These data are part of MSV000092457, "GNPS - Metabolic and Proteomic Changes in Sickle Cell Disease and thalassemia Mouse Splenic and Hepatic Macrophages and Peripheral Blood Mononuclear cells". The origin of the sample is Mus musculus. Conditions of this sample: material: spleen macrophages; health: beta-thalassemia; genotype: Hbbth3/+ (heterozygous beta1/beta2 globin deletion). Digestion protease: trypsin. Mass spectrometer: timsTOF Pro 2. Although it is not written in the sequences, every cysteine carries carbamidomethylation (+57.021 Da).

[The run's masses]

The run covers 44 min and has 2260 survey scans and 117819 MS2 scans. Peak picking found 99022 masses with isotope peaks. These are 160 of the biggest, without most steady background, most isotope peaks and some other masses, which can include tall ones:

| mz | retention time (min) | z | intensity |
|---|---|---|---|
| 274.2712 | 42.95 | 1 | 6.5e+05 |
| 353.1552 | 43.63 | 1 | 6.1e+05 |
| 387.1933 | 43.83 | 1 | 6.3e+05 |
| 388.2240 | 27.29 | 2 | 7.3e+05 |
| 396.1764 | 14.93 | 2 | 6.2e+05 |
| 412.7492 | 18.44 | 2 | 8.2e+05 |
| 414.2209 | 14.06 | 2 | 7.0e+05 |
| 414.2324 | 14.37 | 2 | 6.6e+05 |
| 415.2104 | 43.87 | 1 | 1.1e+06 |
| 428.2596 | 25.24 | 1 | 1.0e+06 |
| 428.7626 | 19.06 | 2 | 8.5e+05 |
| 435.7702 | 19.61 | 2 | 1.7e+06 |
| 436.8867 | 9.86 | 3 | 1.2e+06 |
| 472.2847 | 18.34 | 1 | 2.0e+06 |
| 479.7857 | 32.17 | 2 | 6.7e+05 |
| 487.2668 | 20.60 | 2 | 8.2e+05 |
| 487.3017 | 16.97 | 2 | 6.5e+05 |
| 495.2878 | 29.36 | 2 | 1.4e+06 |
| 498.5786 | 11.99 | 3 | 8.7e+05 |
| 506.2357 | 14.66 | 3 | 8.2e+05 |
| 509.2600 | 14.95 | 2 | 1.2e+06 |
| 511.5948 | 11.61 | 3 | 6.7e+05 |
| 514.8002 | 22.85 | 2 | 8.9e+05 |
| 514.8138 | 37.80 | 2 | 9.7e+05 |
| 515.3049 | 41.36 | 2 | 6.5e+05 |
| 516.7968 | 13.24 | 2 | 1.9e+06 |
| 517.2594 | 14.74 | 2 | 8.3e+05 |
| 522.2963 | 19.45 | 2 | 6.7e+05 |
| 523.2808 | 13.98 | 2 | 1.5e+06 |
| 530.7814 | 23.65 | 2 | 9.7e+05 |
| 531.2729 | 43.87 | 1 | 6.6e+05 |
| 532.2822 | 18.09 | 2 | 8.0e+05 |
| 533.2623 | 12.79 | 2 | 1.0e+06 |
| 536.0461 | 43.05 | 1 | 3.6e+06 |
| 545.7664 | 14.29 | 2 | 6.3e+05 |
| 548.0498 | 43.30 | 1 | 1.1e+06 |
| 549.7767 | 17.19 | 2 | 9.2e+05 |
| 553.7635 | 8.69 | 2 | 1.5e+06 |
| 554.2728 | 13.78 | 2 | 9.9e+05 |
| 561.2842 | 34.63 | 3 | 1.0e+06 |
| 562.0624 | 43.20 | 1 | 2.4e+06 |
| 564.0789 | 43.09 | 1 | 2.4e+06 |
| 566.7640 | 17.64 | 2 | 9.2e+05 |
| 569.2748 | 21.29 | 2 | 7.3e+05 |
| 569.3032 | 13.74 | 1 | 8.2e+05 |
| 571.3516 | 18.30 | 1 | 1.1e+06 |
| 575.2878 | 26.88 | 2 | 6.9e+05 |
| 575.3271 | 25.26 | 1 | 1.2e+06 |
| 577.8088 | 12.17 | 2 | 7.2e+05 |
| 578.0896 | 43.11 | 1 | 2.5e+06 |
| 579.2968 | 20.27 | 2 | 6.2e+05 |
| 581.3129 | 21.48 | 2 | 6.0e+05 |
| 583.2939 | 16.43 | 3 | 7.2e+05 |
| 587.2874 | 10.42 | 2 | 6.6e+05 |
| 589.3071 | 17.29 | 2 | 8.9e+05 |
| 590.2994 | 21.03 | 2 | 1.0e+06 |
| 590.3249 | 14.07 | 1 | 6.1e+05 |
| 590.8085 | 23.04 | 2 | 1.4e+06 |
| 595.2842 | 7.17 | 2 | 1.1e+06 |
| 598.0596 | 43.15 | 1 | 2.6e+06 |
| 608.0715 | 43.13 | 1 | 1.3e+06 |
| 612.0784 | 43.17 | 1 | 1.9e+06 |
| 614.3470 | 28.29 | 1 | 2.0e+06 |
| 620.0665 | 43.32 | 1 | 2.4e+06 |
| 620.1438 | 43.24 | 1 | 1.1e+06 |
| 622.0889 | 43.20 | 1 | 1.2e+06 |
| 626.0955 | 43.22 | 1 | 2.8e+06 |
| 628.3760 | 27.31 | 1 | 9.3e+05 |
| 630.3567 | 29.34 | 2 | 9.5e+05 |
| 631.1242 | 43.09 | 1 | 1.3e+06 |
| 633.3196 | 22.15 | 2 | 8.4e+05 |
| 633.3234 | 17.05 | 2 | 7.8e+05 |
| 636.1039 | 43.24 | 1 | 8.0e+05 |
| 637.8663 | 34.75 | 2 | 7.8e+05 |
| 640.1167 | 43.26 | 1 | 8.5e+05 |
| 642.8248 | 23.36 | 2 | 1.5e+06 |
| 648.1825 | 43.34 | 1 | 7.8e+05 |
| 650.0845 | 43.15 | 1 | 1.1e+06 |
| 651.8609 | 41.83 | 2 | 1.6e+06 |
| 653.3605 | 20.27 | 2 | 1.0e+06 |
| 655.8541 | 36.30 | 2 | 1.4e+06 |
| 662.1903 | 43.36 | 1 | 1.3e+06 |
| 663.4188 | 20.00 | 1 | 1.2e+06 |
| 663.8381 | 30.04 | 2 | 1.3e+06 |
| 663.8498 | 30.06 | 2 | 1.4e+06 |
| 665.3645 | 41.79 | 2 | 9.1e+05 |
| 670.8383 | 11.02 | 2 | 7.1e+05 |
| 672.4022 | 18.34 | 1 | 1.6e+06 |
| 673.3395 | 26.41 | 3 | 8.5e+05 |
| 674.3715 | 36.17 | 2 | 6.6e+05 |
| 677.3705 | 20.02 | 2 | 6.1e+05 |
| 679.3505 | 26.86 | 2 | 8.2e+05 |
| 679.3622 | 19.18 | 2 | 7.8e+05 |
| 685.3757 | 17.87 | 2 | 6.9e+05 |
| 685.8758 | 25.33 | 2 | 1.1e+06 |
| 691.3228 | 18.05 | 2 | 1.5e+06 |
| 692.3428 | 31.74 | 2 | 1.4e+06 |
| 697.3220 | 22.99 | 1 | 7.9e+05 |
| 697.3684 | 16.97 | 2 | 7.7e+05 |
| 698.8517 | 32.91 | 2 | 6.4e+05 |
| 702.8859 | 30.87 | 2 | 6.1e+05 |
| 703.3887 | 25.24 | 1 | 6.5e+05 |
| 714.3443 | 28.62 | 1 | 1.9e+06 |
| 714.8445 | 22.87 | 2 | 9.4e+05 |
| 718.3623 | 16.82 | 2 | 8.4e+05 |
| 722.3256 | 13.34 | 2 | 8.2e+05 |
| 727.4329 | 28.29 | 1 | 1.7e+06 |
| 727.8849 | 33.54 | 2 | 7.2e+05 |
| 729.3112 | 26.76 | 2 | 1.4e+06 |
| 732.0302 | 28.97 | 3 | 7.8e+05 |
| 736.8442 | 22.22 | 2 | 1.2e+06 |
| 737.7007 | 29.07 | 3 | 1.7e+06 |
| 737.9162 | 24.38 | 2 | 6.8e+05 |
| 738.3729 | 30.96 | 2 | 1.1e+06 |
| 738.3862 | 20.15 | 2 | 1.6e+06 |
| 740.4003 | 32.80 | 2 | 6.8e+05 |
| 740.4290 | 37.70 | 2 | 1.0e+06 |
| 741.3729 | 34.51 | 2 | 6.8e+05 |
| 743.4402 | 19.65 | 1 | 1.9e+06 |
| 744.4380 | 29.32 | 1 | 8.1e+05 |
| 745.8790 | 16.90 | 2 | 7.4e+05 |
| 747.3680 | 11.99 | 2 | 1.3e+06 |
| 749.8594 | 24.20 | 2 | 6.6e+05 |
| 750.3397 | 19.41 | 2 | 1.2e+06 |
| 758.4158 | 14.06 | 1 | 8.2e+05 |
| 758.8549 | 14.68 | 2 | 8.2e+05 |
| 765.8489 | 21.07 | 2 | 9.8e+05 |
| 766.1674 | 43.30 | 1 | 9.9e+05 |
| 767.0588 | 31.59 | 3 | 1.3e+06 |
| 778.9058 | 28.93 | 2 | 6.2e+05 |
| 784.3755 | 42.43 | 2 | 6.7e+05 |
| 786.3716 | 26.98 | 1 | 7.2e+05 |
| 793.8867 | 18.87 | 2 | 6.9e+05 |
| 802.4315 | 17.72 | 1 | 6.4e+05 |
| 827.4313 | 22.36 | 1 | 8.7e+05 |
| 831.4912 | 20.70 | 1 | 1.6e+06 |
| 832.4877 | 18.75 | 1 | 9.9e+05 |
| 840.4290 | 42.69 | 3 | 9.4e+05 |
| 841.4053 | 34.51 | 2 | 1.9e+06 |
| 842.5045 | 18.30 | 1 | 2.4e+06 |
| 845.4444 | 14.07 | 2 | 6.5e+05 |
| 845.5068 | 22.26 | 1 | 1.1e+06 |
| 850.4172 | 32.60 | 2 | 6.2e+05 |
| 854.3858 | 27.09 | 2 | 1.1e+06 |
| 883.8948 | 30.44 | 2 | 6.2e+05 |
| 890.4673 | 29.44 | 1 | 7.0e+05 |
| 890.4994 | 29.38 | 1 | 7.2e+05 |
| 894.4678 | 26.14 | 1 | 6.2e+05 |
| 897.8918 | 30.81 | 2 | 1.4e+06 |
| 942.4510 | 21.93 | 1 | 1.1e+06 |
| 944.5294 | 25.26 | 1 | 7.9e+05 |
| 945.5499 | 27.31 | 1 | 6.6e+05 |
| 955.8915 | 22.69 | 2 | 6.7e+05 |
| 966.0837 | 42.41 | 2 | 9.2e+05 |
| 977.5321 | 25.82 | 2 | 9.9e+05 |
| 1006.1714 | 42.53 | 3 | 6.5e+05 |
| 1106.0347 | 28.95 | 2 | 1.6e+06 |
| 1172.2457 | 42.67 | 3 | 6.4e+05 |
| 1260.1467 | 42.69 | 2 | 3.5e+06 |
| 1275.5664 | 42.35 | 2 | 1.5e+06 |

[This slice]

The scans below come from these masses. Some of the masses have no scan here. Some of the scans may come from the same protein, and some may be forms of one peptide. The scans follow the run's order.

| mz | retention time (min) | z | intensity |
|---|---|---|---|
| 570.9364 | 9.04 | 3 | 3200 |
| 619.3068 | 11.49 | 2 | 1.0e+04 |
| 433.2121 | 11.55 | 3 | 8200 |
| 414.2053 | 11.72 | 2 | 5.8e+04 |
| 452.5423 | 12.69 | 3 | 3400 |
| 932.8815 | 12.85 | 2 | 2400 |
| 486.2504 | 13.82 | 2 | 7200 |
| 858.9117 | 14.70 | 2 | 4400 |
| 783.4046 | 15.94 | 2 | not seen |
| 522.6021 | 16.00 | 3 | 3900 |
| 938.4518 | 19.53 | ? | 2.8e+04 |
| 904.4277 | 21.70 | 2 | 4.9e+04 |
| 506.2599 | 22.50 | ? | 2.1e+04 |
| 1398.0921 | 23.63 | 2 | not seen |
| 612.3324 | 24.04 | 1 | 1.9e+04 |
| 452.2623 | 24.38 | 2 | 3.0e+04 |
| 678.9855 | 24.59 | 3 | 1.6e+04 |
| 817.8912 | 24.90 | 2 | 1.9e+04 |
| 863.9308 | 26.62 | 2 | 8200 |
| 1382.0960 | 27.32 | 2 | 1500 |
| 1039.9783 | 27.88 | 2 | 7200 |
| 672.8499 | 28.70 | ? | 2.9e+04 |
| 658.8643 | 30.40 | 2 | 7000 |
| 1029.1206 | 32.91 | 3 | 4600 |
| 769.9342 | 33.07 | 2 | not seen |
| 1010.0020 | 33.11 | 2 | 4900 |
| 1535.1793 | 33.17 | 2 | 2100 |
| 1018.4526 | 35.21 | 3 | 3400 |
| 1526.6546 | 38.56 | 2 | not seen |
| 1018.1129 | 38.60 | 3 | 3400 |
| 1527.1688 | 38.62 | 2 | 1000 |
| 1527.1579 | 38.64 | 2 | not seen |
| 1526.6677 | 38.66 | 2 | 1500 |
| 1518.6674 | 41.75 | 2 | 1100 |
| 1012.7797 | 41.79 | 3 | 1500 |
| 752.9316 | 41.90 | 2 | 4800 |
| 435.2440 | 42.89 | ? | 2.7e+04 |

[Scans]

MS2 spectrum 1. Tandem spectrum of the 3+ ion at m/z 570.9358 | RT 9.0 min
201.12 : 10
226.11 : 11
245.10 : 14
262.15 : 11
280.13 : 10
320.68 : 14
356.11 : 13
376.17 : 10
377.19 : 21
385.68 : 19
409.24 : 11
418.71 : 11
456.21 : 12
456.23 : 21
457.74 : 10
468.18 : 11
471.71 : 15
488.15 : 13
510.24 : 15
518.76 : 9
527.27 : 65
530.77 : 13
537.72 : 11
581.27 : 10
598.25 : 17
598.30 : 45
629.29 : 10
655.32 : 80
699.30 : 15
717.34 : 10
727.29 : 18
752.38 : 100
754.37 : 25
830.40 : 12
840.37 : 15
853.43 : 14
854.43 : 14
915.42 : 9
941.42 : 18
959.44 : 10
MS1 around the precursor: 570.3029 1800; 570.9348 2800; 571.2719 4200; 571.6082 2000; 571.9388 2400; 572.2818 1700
Assignment: EKDQDELTPGAAGHSR
Est. probability: 90%
From: Scaffold attachment factor B2 (Safb2, Q80YR5)
Annotation: 262.15 -> y2, 456.23 -> y4, 527.27 -> y5, 598.30 -> y6, 655.32 -> y7, 752.38 -> y8, 510.24 -> y5-NH3, 598.25 -> b5-H2O, 727.29 -> b6-H2O, 840.37 -> b7-H2O, 941.42 -> b8-H2O, 471.71 -> b8-NH3++

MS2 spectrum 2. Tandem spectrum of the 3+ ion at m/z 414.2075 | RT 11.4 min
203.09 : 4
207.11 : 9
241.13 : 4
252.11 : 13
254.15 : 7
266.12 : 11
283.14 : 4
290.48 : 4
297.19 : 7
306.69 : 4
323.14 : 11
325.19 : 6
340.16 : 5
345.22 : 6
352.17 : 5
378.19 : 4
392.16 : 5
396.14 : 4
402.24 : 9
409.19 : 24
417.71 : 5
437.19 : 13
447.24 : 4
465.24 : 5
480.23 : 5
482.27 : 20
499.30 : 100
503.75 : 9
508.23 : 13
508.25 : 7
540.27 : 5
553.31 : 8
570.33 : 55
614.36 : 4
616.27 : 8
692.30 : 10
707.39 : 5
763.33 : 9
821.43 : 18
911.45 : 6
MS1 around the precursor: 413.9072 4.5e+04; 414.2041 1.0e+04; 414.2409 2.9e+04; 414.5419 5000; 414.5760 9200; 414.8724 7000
Assignment: SFGGAGGHAPGVAR
Est. probability: 99%
From: Heterogeneous nuclear ribonucleoprotein M (Hnrnpm, Q9D0E1)
Annotation: 345.22 -> y3, 402.24 -> y4, 499.30 -> y5, 570.33 -> y6, 707.39 -> y7, 821.43 -> y9, 482.27 -> y5-NH3, 553.31 -> y6-NH3, 207.11 -> a2, 252.11 -> int. GGH, 254.15 -> int. PGV, 266.12 -> int. GHA, 323.14 -> int. AGGH, 325.19 -> int. APGV

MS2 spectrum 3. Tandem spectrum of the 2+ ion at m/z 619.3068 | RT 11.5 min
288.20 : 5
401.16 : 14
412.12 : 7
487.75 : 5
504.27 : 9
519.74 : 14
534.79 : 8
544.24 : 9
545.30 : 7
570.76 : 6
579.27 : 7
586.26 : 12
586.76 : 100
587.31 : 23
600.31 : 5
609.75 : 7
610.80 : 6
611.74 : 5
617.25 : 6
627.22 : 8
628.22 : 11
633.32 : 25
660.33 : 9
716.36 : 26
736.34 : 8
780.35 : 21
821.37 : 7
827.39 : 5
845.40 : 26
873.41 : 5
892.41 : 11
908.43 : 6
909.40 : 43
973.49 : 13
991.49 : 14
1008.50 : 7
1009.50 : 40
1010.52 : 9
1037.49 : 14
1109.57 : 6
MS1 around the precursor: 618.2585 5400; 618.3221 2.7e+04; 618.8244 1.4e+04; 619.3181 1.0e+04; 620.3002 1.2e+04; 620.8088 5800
Assignment: SLKEM[Oxidation]EESIR
Est. probability: 99%
From: Glucosidase 2 subunit beta (Prkcsh, O08795)
Annotation: 288.20 -> y2, 504.27 -> y4, 633.32 -> y5, 780.35 -> y6, 909.40 -> y7, 1037.49 -> y8, 716.36 -> y6-CH4SO, 845.40 -> y7-CH4SO, 973.49 -> y8-CH4SO, 587.31 -> prec-CH4SO++, 610.80 -> prec-NH3++

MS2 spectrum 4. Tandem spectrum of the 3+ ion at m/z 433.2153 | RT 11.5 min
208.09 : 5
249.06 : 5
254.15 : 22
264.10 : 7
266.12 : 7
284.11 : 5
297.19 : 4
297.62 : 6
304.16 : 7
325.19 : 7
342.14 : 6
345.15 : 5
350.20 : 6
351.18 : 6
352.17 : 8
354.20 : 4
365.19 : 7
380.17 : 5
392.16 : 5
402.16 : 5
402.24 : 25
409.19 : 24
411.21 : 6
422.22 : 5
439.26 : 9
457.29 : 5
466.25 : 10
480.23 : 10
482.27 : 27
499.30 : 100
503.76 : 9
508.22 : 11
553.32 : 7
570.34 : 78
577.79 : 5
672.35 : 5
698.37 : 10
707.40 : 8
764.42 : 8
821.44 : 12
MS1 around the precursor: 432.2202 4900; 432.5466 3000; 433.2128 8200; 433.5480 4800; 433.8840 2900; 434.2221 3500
Compared with scan 2, this peptide measures about 57.02 Da heavier. Shared peaks include scan 2's y4, y5, y6, y7 and y9.
Assignment: GSFGGAGGHAPGVAR
Est. probability: 99%
From: Heterogeneous nuclear ribonucleoprotein M (Hnrnpm, Q9D0E1)
Annotation: 402.24 -> y4, 499.30 -> y5, 570.34 -> y6, 707.40 -> y7, 354.20 -> y7++, 764.42 -> y8, 821.44 -> y9, 411.21 -> y9++, 503.76 -> y12++, 482.27 -> y5-NH3, 254.15 -> int. PGV, 266.12 -> int. GHA, 325.19 -> int. APGV

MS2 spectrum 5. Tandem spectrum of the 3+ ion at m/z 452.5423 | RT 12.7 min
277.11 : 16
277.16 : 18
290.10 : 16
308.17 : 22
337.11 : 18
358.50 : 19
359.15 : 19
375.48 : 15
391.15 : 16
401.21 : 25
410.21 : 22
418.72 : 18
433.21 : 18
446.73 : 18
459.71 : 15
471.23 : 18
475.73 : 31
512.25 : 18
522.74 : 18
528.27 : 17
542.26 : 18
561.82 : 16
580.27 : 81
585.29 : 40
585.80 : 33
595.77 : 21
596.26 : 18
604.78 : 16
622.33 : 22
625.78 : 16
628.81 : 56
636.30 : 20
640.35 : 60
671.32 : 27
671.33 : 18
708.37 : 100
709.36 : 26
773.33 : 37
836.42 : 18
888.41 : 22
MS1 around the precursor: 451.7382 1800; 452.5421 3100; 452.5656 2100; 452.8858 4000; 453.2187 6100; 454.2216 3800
Assignment: FEENQKEFER
Est. probability: 99%
From: Crooked neck-like protein 1 (Crnkl1, P63154)
Annotation: 580.27 -> y4, 708.37 -> y5, 836.42 -> y6, 418.72 -> y6++, 475.73 -> y7++, 604.78 -> y9++, 433.21 -> y3-H2O, 410.21 -> y6-NH3++, 595.77 -> y9-H2O++, 596.26 -> y9-NH3++

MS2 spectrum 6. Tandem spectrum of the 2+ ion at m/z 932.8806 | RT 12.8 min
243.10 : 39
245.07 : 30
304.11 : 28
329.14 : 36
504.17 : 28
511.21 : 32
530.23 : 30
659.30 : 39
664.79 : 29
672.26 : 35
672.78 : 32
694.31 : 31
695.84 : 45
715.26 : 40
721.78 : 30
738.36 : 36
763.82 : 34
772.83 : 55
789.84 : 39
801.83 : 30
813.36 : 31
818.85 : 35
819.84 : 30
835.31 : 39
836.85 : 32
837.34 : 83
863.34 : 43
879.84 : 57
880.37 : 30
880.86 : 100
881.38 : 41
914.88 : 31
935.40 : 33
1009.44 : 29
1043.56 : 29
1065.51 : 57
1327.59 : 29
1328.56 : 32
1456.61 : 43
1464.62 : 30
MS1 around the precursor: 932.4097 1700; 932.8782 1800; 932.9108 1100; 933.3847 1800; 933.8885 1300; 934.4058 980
Assignment: EAAEQDPDKDIDESESS
Est. probability: 80%
Not ruled out: other [20%]
From: Crooked neck-like protein 1 (Crnkl1, P63154), if the peptide is right
Annotation: 1009.44 -> y9, 1464.62 -> y13, 1327.59 -> b12, 1456.61 -> b13, 836.85 -> b15++, 880.37 -> b16++, 863.34 -> y8-H2O, 511.21 -> b5-H2O, 763.82 -> b14-NH3++

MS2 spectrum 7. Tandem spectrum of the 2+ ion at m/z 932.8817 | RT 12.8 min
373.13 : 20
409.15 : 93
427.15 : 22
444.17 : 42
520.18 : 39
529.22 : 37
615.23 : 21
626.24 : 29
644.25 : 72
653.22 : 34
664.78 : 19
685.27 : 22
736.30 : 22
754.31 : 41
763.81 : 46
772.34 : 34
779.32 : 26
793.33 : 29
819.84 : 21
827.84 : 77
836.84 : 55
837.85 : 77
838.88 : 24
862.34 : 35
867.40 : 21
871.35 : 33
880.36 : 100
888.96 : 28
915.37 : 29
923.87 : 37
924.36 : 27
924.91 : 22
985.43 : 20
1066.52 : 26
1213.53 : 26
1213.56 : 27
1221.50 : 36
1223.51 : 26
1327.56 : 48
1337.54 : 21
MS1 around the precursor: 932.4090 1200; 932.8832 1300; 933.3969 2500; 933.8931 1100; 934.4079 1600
Assignment: EAAEQDPDKDIDESESS
Est. probability: 99%
From: Crooked neck-like protein 1 (Crnkl1, P63154)
Annotation: 409.15 -> y4, 653.22 -> y6, 1221.50 -> y11, 529.22 -> b5, 644.25 -> b6, 1327.56 -> b12, 772.34 -> b14++, 836.84 -> b15++, 880.36 -> b16++, 520.18 -> y5-H2O, 626.24 -> b6-H2O, 763.81 -> b14-NH3++, 827.84 -> b15-H2O++, 871.35 -> b16-H2O++, 923.87 -> prec-H2O++, 924.36 -> prec-NH3++, 373.13 -> int. EQD, 444.17 -> int. AEQD

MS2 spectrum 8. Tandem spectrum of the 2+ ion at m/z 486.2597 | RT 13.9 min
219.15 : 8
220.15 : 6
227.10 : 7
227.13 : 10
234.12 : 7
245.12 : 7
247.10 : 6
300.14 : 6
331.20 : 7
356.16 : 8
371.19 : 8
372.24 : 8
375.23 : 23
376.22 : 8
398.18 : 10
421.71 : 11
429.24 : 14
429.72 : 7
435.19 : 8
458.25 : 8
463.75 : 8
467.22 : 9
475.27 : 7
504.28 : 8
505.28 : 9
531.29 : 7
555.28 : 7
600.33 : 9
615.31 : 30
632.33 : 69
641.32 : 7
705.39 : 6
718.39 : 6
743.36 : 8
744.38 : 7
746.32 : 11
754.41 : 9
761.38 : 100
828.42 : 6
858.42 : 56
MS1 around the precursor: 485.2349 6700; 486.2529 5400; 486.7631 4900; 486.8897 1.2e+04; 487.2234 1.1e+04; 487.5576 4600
Assignment: LPEQELSR
Est. probability: 99%
From: Striatin (Strn, O55106)
Annotation: 375.23 -> y3, 504.28 -> y4, 632.33 -> y5, 761.38 -> y6, 858.42 -> y7, 429.72 -> y7++, 245.12 -> y2-NH3, 615.31 -> y5-NH3, 743.36 -> y6-H2O, 371.19 -> int. QEL

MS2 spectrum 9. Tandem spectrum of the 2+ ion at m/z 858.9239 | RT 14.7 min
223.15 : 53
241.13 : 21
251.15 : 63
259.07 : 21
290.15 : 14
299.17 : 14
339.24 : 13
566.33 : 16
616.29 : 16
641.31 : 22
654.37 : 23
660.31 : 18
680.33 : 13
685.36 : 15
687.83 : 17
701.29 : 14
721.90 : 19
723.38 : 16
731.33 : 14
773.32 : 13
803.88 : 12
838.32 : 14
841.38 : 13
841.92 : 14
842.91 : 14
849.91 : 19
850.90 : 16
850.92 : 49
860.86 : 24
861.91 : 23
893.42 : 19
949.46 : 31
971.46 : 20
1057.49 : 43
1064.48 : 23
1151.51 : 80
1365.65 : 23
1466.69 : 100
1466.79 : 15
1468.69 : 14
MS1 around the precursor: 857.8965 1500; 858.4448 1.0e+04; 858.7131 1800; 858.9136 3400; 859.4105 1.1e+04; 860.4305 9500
Assignment: HITTISDETSEQVTR
Est. probability: 90%
From: GA-binding protein alpha chain (Gabpa, Q00422)
Annotation: 949.46 -> y8, 1064.48 -> y9, 1151.51 -> y10, 1365.65 -> y12, 1466.69 -> y13, 251.15 -> b2, 566.33 -> b5, 223.15 -> a2, 849.91 -> prec-H2O++

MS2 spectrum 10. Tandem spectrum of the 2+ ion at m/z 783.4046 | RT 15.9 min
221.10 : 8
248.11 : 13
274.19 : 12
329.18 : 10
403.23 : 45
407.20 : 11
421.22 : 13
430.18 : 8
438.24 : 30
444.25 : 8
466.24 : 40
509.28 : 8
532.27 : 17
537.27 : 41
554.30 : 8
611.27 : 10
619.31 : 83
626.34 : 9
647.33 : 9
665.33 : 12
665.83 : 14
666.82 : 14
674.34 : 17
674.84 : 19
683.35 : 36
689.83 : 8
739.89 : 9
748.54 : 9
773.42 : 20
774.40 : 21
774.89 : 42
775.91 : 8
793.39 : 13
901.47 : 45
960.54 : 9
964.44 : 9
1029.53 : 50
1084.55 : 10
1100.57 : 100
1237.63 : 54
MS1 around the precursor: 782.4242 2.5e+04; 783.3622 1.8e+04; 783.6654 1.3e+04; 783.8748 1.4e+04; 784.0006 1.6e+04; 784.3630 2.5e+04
Assignment: SLQHAQQQLEEVR
Est. probability: 99%
From: Differentially expressed in FDCP 6 (Def6, Q8C2K1)
Annotation: 274.19 -> y2, 403.23 -> y3, 532.27 -> y4, 773.42 -> y6, 901.47 -> y7, 1029.53 -> y8, 1100.57 -> y9, 1237.63 -> y10, 619.31 -> y10++, 683.35 -> y11++, 739.89 -> y12++, 329.18 -> b3, 466.24 -> b4, 537.27 -> b5, 665.33 -> b6, 793.39 -> b7, 674.34 -> y11-H2O++, 674.84 -> y11-NH3++, 647.33 -> b6-H2O, 438.24 -> a4, 509.28 -> a5, 774.40 -> prec-H2O++, 774.89 -> prec-NH3++

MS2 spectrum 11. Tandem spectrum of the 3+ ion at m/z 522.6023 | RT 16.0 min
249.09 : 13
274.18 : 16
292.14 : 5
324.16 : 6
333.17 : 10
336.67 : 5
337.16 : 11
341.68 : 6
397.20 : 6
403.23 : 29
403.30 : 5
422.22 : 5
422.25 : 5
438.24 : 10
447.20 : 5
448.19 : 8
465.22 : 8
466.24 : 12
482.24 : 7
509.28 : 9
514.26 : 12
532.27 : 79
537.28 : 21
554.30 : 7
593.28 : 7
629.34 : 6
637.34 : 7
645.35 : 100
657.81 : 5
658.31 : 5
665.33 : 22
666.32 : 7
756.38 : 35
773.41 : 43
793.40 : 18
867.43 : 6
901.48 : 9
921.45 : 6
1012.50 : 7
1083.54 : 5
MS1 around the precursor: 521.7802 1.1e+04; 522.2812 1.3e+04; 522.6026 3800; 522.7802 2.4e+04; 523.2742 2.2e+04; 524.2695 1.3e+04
The same neutral mass as scan 10, at another charge and at about the same time. Recurring here: scan 10's b5, b6, b7, y2, y3, y4, y6 and y7.
Assignment: SLQHAQQQLEEVR
Est. probability: 99%
From: Differentially expressed in FDCP 6 (Def6, Q8C2K1)
Annotation: 274.18 -> y2, 403.23 -> y3, 532.27 -> y4, 645.35 -> y5, 773.41 -> y6, 901.48 -> y7, 466.24 -> b4, 537.28 -> b5, 665.33 -> b6, 793.40 -> b7, 397.20 -> b7++, 921.45 -> b8, 514.26 -> y4-H2O, 756.38 -> y6-NH3, 1012.50 -> y8-NH3, 1083.54 -> y9-NH3, 324.16 -> b6-H2O++, 438.24 -> a4, 509.28 -> a5, 637.34 -> a6, 337.16 -> int. QHA, 465.22 -> int. QHAQ

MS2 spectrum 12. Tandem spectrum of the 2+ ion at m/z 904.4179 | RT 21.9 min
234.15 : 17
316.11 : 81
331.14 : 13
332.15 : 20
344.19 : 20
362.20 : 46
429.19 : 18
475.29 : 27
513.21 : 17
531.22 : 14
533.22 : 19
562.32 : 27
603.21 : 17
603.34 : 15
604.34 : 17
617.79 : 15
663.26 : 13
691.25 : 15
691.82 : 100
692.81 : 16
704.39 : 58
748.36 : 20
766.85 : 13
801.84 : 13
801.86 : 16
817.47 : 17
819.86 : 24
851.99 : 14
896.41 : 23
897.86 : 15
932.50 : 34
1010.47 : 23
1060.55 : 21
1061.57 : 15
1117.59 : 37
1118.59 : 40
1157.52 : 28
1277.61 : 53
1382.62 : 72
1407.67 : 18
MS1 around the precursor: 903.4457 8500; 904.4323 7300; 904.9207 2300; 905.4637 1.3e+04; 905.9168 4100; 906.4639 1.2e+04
Assignment: GLCAECGQDLTQLQSK
Est. probability: 99%
From: RNA polymerase II subunit A C-terminal domain phosphatase (Ctdp1, Q7TSG2)
Annotation: 234.15 -> y2, 362.20 -> y3, 475.29 -> y4, 603.34 -> y5, 704.39 -> y6, 817.47 -> y7, 932.50 -> y8, 1060.55 -> y9, 1117.59 -> y10, 1277.61 -> y11, 331.14 -> b3, 531.22 -> b5, 691.25 -> b6, 344.19 -> y3-H2O, 513.21 -> b5-H2O, 663.26 -> a6, 1118.59 -> y10 M+1

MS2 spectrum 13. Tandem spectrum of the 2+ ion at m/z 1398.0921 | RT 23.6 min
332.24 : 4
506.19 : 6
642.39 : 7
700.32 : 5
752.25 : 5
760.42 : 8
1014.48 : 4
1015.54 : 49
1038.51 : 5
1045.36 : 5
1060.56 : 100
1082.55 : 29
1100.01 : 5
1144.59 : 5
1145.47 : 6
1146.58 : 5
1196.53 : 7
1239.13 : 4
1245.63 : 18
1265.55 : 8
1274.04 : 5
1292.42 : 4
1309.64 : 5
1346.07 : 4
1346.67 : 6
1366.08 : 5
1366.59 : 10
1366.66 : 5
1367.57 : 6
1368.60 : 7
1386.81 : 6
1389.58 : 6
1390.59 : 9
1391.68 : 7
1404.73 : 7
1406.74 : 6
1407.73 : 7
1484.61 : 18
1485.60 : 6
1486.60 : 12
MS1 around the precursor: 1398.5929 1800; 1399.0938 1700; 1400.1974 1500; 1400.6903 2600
Assignment: M[Oxidation]TEQPM[Dioxidation]MCAYCVTEPSAGSDVAAIK
Est. probability: 20%
Not ruled out: M[Oxidation]TEQPMM[Dioxidation]CAYCVTEPSAGSDVAAIK [15%]; other [65%]
Too few site-determining ions to place the modification firmly.
From: Medium-chain specific acyl-CoA dehydrogenase, mitochondrial (Acadm, P45952), if the peptide is right
Annotation for the first candidate: 760.42 -> y8, 1015.54 -> y11, 1144.59 -> y12, 1245.63 -> y13, 1145.47 -> y21++, 1274.04 -> y23++, 506.19 -> b4, 1265.55 -> y23-NH3++, 1366.08 -> prec-CH4SO++, 1389.58 -> prec-NH3++, 1366.59 -> prec-CH4SO++ M+1

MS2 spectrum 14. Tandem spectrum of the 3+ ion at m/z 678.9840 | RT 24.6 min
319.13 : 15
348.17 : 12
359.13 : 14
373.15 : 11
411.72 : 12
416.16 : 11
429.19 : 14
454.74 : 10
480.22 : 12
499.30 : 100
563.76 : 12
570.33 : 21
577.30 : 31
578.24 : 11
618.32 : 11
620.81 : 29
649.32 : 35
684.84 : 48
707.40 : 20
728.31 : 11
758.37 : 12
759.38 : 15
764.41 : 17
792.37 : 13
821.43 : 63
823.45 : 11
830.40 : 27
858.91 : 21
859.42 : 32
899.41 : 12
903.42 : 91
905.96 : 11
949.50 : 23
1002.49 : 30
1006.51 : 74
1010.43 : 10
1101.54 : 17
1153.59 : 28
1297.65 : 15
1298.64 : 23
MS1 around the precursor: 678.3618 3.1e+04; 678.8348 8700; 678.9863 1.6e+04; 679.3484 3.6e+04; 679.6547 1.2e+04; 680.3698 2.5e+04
Compared with scan 4, this peptide measures about 737.31 Da heavier. Recurring here: that scan's y5, y6, y7, y8 and y9.
Assignment: GNFGGSFAGSFGGAGGHAPGVAR
Est. probability: 99%
From: Heterogeneous nuclear ribonucleoprotein M (Hnrnpm, Q9D0E1)
Annotation: 499.30 -> y5, 570.33 -> y6, 707.40 -> y7, 764.41 -> y8, 821.43 -> y9, 949.50 -> y11, 1006.51 -> y12, 1153.59 -> y13, 577.30 -> y13++, 620.81 -> y14++, 1297.65 -> y15, 649.32 -> y15++, 684.84 -> y16++, 758.37 -> y17++, 830.40 -> y19++, 858.91 -> y20++, 319.13 -> b3, 359.13 -> b4-NH3, 416.16 -> b5-NH3, 859.42 -> y20++ M+1

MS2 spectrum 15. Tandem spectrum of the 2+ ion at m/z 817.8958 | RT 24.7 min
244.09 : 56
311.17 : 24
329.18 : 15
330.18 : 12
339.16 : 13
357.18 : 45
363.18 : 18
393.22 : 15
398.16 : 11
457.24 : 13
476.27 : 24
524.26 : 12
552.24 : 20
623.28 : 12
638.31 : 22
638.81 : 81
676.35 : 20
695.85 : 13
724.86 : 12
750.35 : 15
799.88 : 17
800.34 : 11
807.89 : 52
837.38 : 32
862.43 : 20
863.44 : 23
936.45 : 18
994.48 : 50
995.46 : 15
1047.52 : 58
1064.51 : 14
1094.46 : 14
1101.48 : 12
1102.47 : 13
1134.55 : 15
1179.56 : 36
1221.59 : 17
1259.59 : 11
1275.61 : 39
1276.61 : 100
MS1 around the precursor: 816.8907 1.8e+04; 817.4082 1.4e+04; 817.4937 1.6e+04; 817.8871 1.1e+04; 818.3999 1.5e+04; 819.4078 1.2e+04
Assignment: ADGIGSSPLSNQDAFR
Est. probability: 99%
From: Differentially expressed in FDCP 6 (Def6, Q8C2K1)
Annotation: 393.22 -> y3, 750.35 -> y6, 837.38 -> y7, 1047.52 -> y9, 524.26 -> y9++, 1134.55 -> y10, 1221.59 -> y11, 724.86 -> y14++, 244.09 -> b3, 357.18 -> b4, 339.16 -> b4-H2O, 329.18 -> a4

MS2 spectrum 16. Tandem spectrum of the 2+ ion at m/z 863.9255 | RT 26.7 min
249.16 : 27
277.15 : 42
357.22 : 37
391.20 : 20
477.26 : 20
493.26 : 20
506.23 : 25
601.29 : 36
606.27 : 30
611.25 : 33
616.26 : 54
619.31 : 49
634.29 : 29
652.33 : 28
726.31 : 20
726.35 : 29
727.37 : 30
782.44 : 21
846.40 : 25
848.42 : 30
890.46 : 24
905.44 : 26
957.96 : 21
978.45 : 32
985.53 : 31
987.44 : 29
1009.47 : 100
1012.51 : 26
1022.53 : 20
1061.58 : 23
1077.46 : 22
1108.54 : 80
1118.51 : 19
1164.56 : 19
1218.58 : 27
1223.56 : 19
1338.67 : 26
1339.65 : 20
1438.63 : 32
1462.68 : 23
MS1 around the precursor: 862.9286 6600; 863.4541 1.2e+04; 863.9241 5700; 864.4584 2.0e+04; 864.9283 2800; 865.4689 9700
Assignment: LYNLDVYGYQVHDK
Est. probability: 90%
From: Neutral alpha-glucosidase C (Ganc, Q8BVW0)
Annotation: 846.40 -> y7, 1009.47 -> y8, 1108.54 -> y9, 1223.56 -> y10, 277.15 -> b2, 391.20 -> b3, 619.31 -> b5, 601.29 -> b5-H2O, 249.16 -> a2

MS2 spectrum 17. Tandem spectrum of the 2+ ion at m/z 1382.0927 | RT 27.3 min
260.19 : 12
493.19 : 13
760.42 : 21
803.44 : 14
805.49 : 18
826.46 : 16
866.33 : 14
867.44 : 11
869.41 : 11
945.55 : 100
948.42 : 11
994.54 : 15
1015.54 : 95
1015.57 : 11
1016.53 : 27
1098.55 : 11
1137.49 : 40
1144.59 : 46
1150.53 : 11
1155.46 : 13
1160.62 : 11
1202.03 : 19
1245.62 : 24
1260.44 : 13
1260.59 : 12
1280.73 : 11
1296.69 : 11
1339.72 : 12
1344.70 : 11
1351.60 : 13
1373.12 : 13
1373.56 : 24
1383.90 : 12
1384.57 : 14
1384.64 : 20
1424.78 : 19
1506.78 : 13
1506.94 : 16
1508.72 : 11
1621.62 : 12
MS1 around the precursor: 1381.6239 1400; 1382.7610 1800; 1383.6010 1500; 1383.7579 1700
Assignment: MTEQPM[Oxidation]MCAYCVTEPSAGSDVAAIK
Est. probability: 55%
Not ruled out: MTEQPMM[Oxidation]CAYCVTEPSAGSDVAAIK [35%]
Too few site-determining ions to place the modification firmly.
From: Medium-chain specific acyl-CoA dehydrogenase, mitochondrial (Acadm, P45952)
Annotation for the first candidate: 260.19 -> y2, 760.42 -> y8, 1015.54 -> y11, 1144.59 -> y12, 1245.62 -> y13, 1344.70 -> y14, 1137.49 -> y21++, 1373.56 -> prec-NH3++

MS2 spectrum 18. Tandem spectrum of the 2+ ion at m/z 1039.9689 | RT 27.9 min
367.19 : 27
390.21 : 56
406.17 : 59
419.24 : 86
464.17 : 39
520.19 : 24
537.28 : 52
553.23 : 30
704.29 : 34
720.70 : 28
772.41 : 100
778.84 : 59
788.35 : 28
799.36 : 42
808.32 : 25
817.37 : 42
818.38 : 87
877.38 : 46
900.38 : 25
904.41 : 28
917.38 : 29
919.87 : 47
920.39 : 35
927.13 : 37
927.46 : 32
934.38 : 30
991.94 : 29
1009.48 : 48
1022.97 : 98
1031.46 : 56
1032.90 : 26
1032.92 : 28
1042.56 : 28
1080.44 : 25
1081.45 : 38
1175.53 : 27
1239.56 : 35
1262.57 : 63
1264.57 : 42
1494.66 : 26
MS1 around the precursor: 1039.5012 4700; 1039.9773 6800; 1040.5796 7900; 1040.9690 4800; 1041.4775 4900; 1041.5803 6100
Assignment: PAADSFDISCNEPGAQPFR
Est. probability: 90%
From: Cathelicidin antimicrobial peptide (Camp, P51437)
Annotation: 419.24 -> y3, 772.41 -> y7, 1175.53 -> y10, 1262.57 -> y11, 920.39 -> y16++, 704.29 -> b7, 817.37 -> b8, 904.41 -> b9, 799.36 -> b8-H2O, 1031.46 -> prec-NH3++

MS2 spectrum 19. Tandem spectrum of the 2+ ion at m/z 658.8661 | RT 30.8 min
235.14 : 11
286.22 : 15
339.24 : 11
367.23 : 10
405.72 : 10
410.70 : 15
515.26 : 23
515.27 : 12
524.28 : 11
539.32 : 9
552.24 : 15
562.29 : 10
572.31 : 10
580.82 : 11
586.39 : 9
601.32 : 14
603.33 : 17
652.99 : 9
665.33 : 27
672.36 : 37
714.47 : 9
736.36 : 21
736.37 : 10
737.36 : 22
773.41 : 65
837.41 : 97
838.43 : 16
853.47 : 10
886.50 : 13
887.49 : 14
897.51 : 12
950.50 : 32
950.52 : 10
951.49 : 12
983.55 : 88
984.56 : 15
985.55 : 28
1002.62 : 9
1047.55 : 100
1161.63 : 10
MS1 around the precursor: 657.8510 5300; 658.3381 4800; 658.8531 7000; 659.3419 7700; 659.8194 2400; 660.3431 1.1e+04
Assignment: GVIPLTAIEM[Oxidation]TR
Est. probability: 99%
From: Arf-GAP with Rho-GAP domain, ANK repeat and PH domain-containing protein 3 (Arap3, Q8R5G7)
Annotation: 552.24 -> y4, 665.33 -> y5, 736.37 -> y6, 837.41 -> y7, 950.50 -> y8, 1047.55 -> y9, 524.28 -> y9++, 580.82 -> y10++, 367.23 -> b4, 672.36 -> y6-CH4SO, 773.41 -> y7-CH4SO, 410.70 -> y7-NH3++, 886.50 -> y8-CH4SO, 983.55 -> y9-CH4SO, 515.27 -> y9-H2O++, 572.31 -> y10-NH3++, 339.24 -> a4

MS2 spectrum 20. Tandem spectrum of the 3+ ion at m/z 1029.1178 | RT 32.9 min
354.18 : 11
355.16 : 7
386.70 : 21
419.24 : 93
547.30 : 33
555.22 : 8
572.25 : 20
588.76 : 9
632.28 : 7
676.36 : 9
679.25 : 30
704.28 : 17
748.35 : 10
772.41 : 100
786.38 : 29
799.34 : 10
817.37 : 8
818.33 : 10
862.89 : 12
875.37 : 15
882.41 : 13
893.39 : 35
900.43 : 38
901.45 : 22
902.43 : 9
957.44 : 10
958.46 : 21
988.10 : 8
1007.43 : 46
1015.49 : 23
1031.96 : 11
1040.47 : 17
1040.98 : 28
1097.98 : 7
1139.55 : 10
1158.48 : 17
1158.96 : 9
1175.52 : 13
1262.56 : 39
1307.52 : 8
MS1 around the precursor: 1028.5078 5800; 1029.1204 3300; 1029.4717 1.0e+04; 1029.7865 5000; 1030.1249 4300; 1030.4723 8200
Assignment: QCM[Dioxidation]GAVTLNPAADSFDISCNEPGAQPFR
Est. probability: 35%
Not ruled out: other [65%]
From: Cathelicidin antimicrobial peptide (Camp, P51437), if the peptide is right
Annotation: 419.24 -> y3, 547.30 -> y4, 772.41 -> y7, 386.70 -> y7++, 901.45 -> y8, 1015.49 -> y9, 1262.56 -> y11, 862.89 -> y15++, 679.25 -> b6, 893.39 -> b8, 1007.43 -> b9, 1175.52 -> b11, 875.37 -> b8-H2O, 354.18 -> int. NPAA

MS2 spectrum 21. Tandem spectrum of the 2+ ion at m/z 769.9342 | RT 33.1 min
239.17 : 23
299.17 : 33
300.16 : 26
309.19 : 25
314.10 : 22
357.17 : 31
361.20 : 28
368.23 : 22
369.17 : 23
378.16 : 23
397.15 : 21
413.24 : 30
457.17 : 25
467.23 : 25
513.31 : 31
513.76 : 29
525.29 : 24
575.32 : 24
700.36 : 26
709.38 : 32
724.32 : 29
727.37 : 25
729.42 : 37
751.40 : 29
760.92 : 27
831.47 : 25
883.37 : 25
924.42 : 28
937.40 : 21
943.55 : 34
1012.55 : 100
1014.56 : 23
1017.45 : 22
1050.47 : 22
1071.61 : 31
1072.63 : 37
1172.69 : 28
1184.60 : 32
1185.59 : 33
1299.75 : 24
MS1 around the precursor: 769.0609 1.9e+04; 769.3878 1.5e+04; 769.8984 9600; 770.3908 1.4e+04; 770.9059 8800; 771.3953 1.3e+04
Assignment: APAEVQITAEQLLR
Est. probability: 85%
Not ruled out: other [15%]
From: Crooked neck-like protein 1 (Crnkl1, P63154)
Annotation: 729.42 -> y6, 943.55 -> y8, 1071.61 -> y9, 369.17 -> b4, 709.38 -> b7, 760.92 -> prec-H2O++

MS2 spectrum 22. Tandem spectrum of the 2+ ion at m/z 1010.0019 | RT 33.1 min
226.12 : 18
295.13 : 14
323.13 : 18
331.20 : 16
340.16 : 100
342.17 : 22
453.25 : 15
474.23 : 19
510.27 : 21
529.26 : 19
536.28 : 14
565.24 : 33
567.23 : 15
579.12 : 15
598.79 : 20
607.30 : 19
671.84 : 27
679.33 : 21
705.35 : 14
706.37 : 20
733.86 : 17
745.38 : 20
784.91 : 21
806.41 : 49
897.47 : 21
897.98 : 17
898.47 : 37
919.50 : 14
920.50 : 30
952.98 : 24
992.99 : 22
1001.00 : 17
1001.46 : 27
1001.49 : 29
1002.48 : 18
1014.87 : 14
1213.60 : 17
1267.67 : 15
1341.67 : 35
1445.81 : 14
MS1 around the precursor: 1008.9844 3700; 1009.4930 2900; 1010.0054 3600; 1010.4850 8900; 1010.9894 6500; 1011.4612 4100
Assignment: [Gln->pyro-Glu]-QNPQNIGEHVLTCTLSPK
Est. probability: 99%
From: Zinc finger protein 638 (Znf638, Q61464)
Annotation: 331.20 -> y3, 705.35 -> y6, 806.41 -> y7, 919.50 -> y8, 1341.67 -> y12, 784.91 -> y14++, 897.47 -> y16++, 323.13 -> b3, 565.24 -> b5, 1213.60 -> b11, 607.30 -> b11++, 598.79 -> b11-NH3++, 1001.00 -> prec-H2O++, 1001.49 -> prec-NH3++, 340.16 -> int. NPQ, 453.25 -> int. PQNI, 474.23 -> int. VLTC, 510.27 -> int. PQNIG

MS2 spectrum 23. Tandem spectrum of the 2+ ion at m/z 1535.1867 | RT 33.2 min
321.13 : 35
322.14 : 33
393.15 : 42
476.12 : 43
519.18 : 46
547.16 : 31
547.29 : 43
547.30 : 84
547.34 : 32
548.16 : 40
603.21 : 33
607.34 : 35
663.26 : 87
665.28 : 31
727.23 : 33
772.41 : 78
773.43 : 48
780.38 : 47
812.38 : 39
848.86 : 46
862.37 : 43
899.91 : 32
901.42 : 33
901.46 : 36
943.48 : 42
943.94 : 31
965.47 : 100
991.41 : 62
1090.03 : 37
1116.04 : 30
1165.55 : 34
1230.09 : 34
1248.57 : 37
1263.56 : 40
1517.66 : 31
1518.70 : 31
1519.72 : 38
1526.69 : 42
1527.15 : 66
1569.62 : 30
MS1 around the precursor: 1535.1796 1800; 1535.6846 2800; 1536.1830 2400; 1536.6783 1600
Assignment: QCM[Oxidation]GAVTLNPAADSFDISCNEPGAQPFR
Est. probability: 60%
Not ruled out: other [40%]
From: Cathelicidin antimicrobial peptide (Camp, P51437), if the peptide is right
Annotation: 547.30 -> y4, 772.41 -> y7, 901.46 -> y8, 663.26 -> b6, 991.41 -> b9, 476.12 -> b4-NH3, 547.16 -> b5-NH3, 1526.69 -> prec-NH3++

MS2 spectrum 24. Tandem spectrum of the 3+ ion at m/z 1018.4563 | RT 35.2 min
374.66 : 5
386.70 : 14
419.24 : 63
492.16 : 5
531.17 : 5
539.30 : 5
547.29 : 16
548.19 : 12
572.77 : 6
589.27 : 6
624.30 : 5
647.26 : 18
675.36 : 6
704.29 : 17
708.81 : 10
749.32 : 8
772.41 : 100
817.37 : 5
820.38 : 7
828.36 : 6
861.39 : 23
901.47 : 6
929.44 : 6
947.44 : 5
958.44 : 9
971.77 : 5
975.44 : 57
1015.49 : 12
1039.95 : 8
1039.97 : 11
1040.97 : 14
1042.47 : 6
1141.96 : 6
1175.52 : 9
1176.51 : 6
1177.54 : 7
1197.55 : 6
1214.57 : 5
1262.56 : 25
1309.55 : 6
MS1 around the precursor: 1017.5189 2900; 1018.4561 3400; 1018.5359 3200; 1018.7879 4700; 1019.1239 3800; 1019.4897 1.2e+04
Compared with scan 18, the neutral mass is about 974.42 Da heavier. Recurring here: scan 18's y3, y7, y10 and y11.
Assignment: QCMGAVTLNPAADSFDISCNEPGAQPFR
Est. probability: 90%
From: Cathelicidin antimicrobial peptide (Camp, P51437)
Annotation: 419.24 -> y3, 547.29 -> y4, 675.36 -> y6, 772.41 -> y7, 386.70 -> y7++, 1015.49 -> y9, 1175.52 -> y10, 1262.56 -> y11, 1039.97 -> y19++, 548.19 -> b5, 647.26 -> b6, 861.39 -> b8, 975.44 -> b9, 1214.57 -> b12, 531.17 -> b5-NH3, 1197.55 -> b12-NH3, 947.44 -> a9

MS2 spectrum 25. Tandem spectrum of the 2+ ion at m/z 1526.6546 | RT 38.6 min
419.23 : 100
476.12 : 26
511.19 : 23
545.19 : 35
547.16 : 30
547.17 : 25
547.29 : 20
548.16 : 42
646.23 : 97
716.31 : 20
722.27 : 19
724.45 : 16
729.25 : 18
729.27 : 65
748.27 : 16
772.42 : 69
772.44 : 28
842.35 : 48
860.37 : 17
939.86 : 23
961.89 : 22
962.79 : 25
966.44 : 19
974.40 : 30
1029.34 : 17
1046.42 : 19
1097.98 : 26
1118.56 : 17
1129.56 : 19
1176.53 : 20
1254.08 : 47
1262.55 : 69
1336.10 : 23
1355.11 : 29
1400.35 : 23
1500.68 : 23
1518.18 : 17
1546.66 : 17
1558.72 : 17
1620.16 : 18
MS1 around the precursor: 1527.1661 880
Against scan 24, the neutral mass is about 1.05 Da lighter. The peaks in common include that scan's y3, y4, y7 and y11. Moved by the same mass: scan 24's b6 to 646.23, b9 to 974.40.
Assignment: [Gln->pyro-Glu]-QCM[Oxidation]GAVTLNPAADSFDISCNEPGAQPFR
Est. probability: 90%
From: Cathelicidin antimicrobial peptide (Camp, P51437)
Annotation: 419.23 -> y3, 547.29 -> y4, 772.42 -> y7, 1262.55 -> y11, 476.12 -> b4, 547.16 -> b5, 646.23 -> b6, 860.37 -> b8, 974.40 -> b9, 729.27 -> b7-H2O, 842.35 -> b8-H2O

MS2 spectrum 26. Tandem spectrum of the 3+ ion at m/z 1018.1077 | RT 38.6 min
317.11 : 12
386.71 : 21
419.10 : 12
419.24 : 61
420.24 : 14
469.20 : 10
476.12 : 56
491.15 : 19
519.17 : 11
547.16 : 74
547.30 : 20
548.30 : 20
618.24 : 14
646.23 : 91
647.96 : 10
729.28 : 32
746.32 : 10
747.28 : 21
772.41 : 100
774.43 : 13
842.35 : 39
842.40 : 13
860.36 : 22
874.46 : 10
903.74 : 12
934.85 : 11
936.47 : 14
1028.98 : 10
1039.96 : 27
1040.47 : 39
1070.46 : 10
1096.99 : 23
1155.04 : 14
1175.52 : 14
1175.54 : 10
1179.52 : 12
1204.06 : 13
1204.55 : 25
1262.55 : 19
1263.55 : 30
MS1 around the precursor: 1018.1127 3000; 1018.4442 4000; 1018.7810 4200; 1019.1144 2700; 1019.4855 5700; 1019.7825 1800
Same neutral mass as scan 25, at another charge and at about the same time. Shared peaks include that scan's b4, b5, b6, b8, y3, y4, y7 and y11.
Assignment: [Gln->pyro-Glu]-QCM[Oxidation]GAVTLNPAADSFDISCNEPGAQPFR
Est. probability: 90%
From: Cathelicidin antimicrobial peptide (Camp, P51437)
Annotation: 419.24 -> y3, 547.30 -> y4, 772.41 -> y7, 386.71 -> y7++, 1175.52 -> y10, 1262.55 -> y11, 1039.96 -> y19++, 1096.99 -> y20++, 1204.06 -> y22++, 419.10 -> b3, 476.12 -> b4, 547.16 -> b5, 646.23 -> b6, 747.28 -> b7, 860.36 -> b8, 729.28 -> b7-H2O, 842.35 -> b8-H2O, 1040.47 -> y19++ M+1

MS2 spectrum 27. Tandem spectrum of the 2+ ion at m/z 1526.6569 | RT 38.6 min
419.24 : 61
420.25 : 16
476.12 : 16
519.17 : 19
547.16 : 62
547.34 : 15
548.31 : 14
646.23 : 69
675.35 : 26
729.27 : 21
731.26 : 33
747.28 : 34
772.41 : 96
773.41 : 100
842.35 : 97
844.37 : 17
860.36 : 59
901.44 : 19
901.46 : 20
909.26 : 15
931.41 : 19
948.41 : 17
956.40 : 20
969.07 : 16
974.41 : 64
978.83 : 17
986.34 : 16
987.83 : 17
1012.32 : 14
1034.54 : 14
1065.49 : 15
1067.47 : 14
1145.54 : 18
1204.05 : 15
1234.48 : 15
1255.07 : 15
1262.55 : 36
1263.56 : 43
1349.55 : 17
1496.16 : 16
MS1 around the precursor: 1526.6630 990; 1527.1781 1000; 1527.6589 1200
The same neutral mass as scan 26, in a different charge state and at about the same time. The peaks in common include that scan's b5, b6, b7, b8, y3, y7, y11 and y22++.
Assignment: [Gln->pyro-Glu]-QCM[Oxidation]GAVTLNPAADSFDISCNEPGAQPFR
Est. probability: 90%
From: Cathelicidin antimicrobial peptide (Camp, P51437)
Annotation: 419.24 -> y3, 675.35 -> y6, 772.41 -> y7, 901.44 -> y8, 1262.55 -> y11, 1204.05 -> y22++, 476.12 -> b4, 547.16 -> b5, 646.23 -> b6, 747.28 -> b7, 860.36 -> b8, 974.41 -> b9, 729.27 -> b7-H2O, 842.35 -> b8-H2O, 956.40 -> b9-H2O, 519.17 -> a5, 1263.56 -> y11 M+1

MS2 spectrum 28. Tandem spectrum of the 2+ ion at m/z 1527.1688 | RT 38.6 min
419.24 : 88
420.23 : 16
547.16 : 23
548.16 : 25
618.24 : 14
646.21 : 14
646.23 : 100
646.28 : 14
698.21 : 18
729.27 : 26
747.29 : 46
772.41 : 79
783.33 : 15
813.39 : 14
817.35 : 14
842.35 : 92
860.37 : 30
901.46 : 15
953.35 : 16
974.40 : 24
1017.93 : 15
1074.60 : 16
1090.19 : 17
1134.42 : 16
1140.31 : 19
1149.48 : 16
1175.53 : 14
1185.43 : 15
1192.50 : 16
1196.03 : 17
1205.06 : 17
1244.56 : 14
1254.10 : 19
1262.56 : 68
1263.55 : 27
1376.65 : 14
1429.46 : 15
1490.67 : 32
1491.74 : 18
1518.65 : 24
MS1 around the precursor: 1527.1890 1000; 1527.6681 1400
The same neutral mass as scan 24, in a different charge state, but 3 min later. Recurring here: scan 24's y3, y7, y10 and y11.
Assignment: QCMGAVTLNPAADSFDISCNEPGAQPFR
Est. probability: 60%
Not ruled out: other [40%]
From: Cathelicidin antimicrobial peptide (Camp, P51437), if the peptide is right
Annotation: 419.24 -> y3, 772.41 -> y7, 901.46 -> y8, 1175.53 -> y10, 1262.56 -> y11, 1490.67 -> y13, 1244.56 -> y11-H2O, 1518.65 -> prec-NH3++

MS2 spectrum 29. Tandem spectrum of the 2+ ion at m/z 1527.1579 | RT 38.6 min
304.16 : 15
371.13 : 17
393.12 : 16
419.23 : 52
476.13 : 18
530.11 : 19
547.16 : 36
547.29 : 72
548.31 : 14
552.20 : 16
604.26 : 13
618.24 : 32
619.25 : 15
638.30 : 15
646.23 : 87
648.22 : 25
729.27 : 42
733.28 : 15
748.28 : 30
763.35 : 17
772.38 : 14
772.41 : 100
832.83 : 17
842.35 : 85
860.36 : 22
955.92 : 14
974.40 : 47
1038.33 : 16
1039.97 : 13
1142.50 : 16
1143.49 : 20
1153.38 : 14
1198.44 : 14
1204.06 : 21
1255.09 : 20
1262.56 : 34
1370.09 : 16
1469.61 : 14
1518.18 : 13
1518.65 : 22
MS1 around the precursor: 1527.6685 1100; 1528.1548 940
The same neutral mass as scan 24, in a different charge state, but 3 min later. Shared peaks include scan 24's y3, y4, y7, y11 and y19++.
Assignment: QCMGAVTLNPAADSFDISCNEPGAQPFR
Est. probability: 90%
From: Cathelicidin antimicrobial peptide (Camp, P51437)
Annotation: 419.23 -> y3, 547.29 -> y4, 772.41 -> y7, 1262.56 -> y11, 955.92 -> y17++, 1039.97 -> y19++, 1204.06 -> y22++, 1518.18 -> prec-H2O++, 1518.65 -> prec-NH3++

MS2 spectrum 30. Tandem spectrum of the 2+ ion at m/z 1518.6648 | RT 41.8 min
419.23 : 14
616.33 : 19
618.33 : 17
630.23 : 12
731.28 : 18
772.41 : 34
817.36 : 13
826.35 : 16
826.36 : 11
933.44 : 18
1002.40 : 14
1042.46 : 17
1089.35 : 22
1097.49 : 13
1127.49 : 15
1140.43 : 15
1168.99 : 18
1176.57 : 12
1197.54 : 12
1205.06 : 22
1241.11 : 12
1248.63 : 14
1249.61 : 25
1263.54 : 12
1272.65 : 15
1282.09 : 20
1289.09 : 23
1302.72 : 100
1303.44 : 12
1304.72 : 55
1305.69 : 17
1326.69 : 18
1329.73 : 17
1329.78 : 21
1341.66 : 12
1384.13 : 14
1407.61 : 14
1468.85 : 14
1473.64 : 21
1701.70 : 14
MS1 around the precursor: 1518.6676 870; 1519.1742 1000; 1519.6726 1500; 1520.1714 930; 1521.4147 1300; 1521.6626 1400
Relative to scan 27, the neutral mass is about 15.98 Da lighter. The peaks in common include that scan's y3 and y7. Moved by the same mass: scan 27's b6 to 630.23, b7 to 731.28.
Assignment: [Gln->pyro-Glu]-QCMGAVTLNPAADSFDISCNEPGAQPFR
Est. probability: 60%
Not ruled out: other [40%]
From: Cathelicidin antimicrobial peptide (Camp, P51437), if the peptide is right
Annotation: 419.23 -> y3, 618.33 -> y5, 772.41 -> y7, 1289.09 -> y24++, 630.23 -> b6, 731.28 -> b7, 1197.54 -> b12, 1473.64 -> y13-NH3, 826.36 -> b8-H2O

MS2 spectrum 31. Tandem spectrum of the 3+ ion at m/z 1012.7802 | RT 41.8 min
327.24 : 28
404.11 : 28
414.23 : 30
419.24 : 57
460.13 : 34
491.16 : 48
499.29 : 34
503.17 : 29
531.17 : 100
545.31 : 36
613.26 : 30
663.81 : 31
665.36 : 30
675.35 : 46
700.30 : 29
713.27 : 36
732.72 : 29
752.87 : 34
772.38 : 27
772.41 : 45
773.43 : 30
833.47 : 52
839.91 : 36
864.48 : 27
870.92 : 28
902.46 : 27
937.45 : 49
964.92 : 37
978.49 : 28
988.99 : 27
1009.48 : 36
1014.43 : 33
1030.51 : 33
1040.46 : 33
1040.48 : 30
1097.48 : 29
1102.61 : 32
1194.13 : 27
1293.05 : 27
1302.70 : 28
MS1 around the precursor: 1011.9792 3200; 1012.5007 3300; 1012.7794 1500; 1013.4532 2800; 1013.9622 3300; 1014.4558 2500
Against scan 27, this peptide measures about 15.98 Da lighter. Recurring here: scan 27's y3, y6 and y7. Shifted by that mass: that scan's b5 to 531.17.
Assignment: [Gln->pyro-Glu]-QCMGAVTLNPAADSFDISCNEPGAQPFR
Est. probability: 60%
Not ruled out: other [40%]
From: Cathelicidin antimicrobial peptide (Camp, P51437), if the peptide is right
Annotation: 419.24 -> y3, 675.35 -> y6, 772.41 -> y7, 460.13 -> b4, 531.17 -> b5, 713.27 -> b7-H2O, 503.17 -> a5

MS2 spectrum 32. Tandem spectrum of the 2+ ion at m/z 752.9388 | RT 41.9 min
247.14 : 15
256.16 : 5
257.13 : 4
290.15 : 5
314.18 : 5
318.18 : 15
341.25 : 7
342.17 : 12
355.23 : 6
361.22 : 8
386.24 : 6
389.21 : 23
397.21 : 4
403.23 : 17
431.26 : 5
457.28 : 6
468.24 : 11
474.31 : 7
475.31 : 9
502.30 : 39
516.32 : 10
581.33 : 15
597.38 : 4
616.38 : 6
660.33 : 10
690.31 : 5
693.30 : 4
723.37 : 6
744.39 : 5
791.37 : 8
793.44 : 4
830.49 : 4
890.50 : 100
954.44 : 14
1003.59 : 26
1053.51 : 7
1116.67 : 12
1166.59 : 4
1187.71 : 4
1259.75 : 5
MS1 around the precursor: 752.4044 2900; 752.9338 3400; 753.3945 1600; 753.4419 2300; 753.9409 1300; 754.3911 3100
Assignment: VFAALIPGELALYK
Est. probability: 90%
From: Arf-GAP with Rho-GAP domain, ANK repeat and PH domain-containing protein 3 (Arap3, Q8R5G7)
Annotation: 793.44 -> y7, 890.50 -> y8, 1003.59 -> y9, 1116.67 -> y10, 1187.71 -> y11, 247.14 -> b2, 318.18 -> b3, 389.21 -> b4, 502.30 -> b5, 597.38 -> b6-H2O, 361.22 -> a4, 474.31 -> a5, 256.16 -> int. AAL, 290.15 -> int. FAA, 397.21 -> int. IPGE, 468.24 -> int. PGELA, 581.33 -> int. PGELAL

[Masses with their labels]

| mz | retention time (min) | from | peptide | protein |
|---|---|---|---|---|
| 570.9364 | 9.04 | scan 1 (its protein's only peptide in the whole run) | EKDQDELTPGAAGHSR | Safb2 (rests on one peptide) |
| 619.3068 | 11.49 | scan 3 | SLKEM[Oxidation]EESIR | Prkcsh |
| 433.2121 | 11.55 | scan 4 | GSFGGAGGHAPGVAR | Hnrnpm |
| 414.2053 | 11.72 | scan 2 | SFGGAGGHAPGVAR | Hnrnpm |
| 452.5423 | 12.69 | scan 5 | FEENQKEFER | Crnkl1 |
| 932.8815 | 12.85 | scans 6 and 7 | EAAEQDPDKDIDESESS | Crnkl1 |
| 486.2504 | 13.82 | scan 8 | LPEQELSR | Strn |
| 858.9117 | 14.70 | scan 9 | HITTISDETSEQVTR | Gabpa |
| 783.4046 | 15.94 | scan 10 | SLQHAQQQLEEVR | Def6 |
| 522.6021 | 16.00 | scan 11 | SLQHAQQQLEEVR | Def6 |
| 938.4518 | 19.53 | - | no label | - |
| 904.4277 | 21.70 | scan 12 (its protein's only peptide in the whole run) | GLCAECGQDLTQLQSK | Ctdp1 (rests on one peptide) |
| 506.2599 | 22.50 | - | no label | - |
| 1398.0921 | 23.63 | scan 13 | M[Oxidation]TEQPM[Dioxidation]MCAYCVTEPSAGSDVAAIK (only a guess) | Acadm, if the peptide is right |
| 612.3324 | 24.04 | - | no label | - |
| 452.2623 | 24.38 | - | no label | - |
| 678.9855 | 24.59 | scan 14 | GNFGGSFAGSFGGAGGHAPGVAR | Hnrnpm |
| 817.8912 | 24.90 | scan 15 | ADGIGSSPLSNQDAFR | Def6 |
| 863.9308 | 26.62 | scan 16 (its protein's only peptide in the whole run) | LYNLDVYGYQVHDK | Ganc (rests on one peptide) |
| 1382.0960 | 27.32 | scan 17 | MTEQPM[Oxidation]MCAYCVTEPSAGSDVAAIK (site uncertain) | Acadm |
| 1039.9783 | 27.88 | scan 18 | PAADSFDISCNEPGAQPFR | Camp |
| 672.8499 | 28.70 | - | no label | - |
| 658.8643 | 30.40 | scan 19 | GVIPLTAIEM[Oxidation]TR | Arap3 |
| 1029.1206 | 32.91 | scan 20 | QCM[Dioxidation]GAVTLNPAADSFDISCNEPGAQPFR (only a guess) | Camp, if the peptide is right |
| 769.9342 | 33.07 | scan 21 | APAEVQITAEQLLR | Crnkl1 |
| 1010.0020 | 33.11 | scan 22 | [Gln->pyro-Glu]-QNPQNIGEHVLTCTLSPK | Znf638 |
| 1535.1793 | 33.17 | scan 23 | QCM[Oxidation]GAVTLNPAADSFDISCNEPGAQPFR (uncertain) | Camp, if the peptide is right |
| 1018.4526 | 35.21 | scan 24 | QCMGAVTLNPAADSFDISCNEPGAQPFR | Camp |
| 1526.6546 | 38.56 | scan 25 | [Gln->pyro-Glu]-QCM[Oxidation]GAVTLNPAADSFDISCNEPGAQPFR | Camp |
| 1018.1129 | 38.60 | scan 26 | [Gln->pyro-Glu]-QCM[Oxidation]GAVTLNPAADSFDISCNEPGAQPFR | Camp |
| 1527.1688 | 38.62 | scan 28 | QCMGAVTLNPAADSFDISCNEPGAQPFR (uncertain) | Camp, if the peptide is right |
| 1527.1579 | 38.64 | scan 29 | QCMGAVTLNPAADSFDISCNEPGAQPFR | Camp |
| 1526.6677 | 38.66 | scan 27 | [Gln->pyro-Glu]-QCM[Oxidation]GAVTLNPAADSFDISCNEPGAQPFR | Camp |
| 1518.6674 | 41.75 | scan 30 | [Gln->pyro-Glu]-QCMGAVTLNPAADSFDISCNEPGAQPFR (uncertain) | Camp, if the peptide is right |
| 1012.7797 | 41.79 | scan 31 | [Gln->pyro-Glu]-QCMGAVTLNPAADSFDISCNEPGAQPFR (uncertain) | Camp, if the peptide is right |
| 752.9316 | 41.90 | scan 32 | VFAALIPGELALYK | Arap3 |
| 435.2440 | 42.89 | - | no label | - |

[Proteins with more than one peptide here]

- Scans 2, 4 and 14: 3 peptides of Heterogeneous nuclear ribonucleoprotein M (Hnrnpm, Q9D0E1). These scans cover residues 627-649 of its 729 residues.
- Scans 5, 7 and 21: 3 peptides of Crooked neck-like protein 1 (Crnkl1, P63154). These scans cover residues 22-35, 261-270 and 672-688 of its 690 residues. Scan 6 may belong here too.
- Scans 10, 11 and 15: 2 peptides of Differentially expressed in FDCP 6 (Def6, Q8C2K1). These scans cover residues 105-120 and 504-516 of its 630 residues.
- Scans 18, 24, 25, 26, 27 and 29: 2 peptides of Cathelicidin antimicrobial peptide (Camp, P51437). These scans cover residues 104-131 of its 172 residues. Scans 20, 23, 28, 30 and 31 may belong here too.
- Scans 19 and 32: 2 peptides of Arf-GAP with Rho-GAP domain, ANK repeat and PH domain-containing protein 3 (Arap3, Q8R5G7). These scans cover residues 325-336 and 405-418 of its 1538 residues.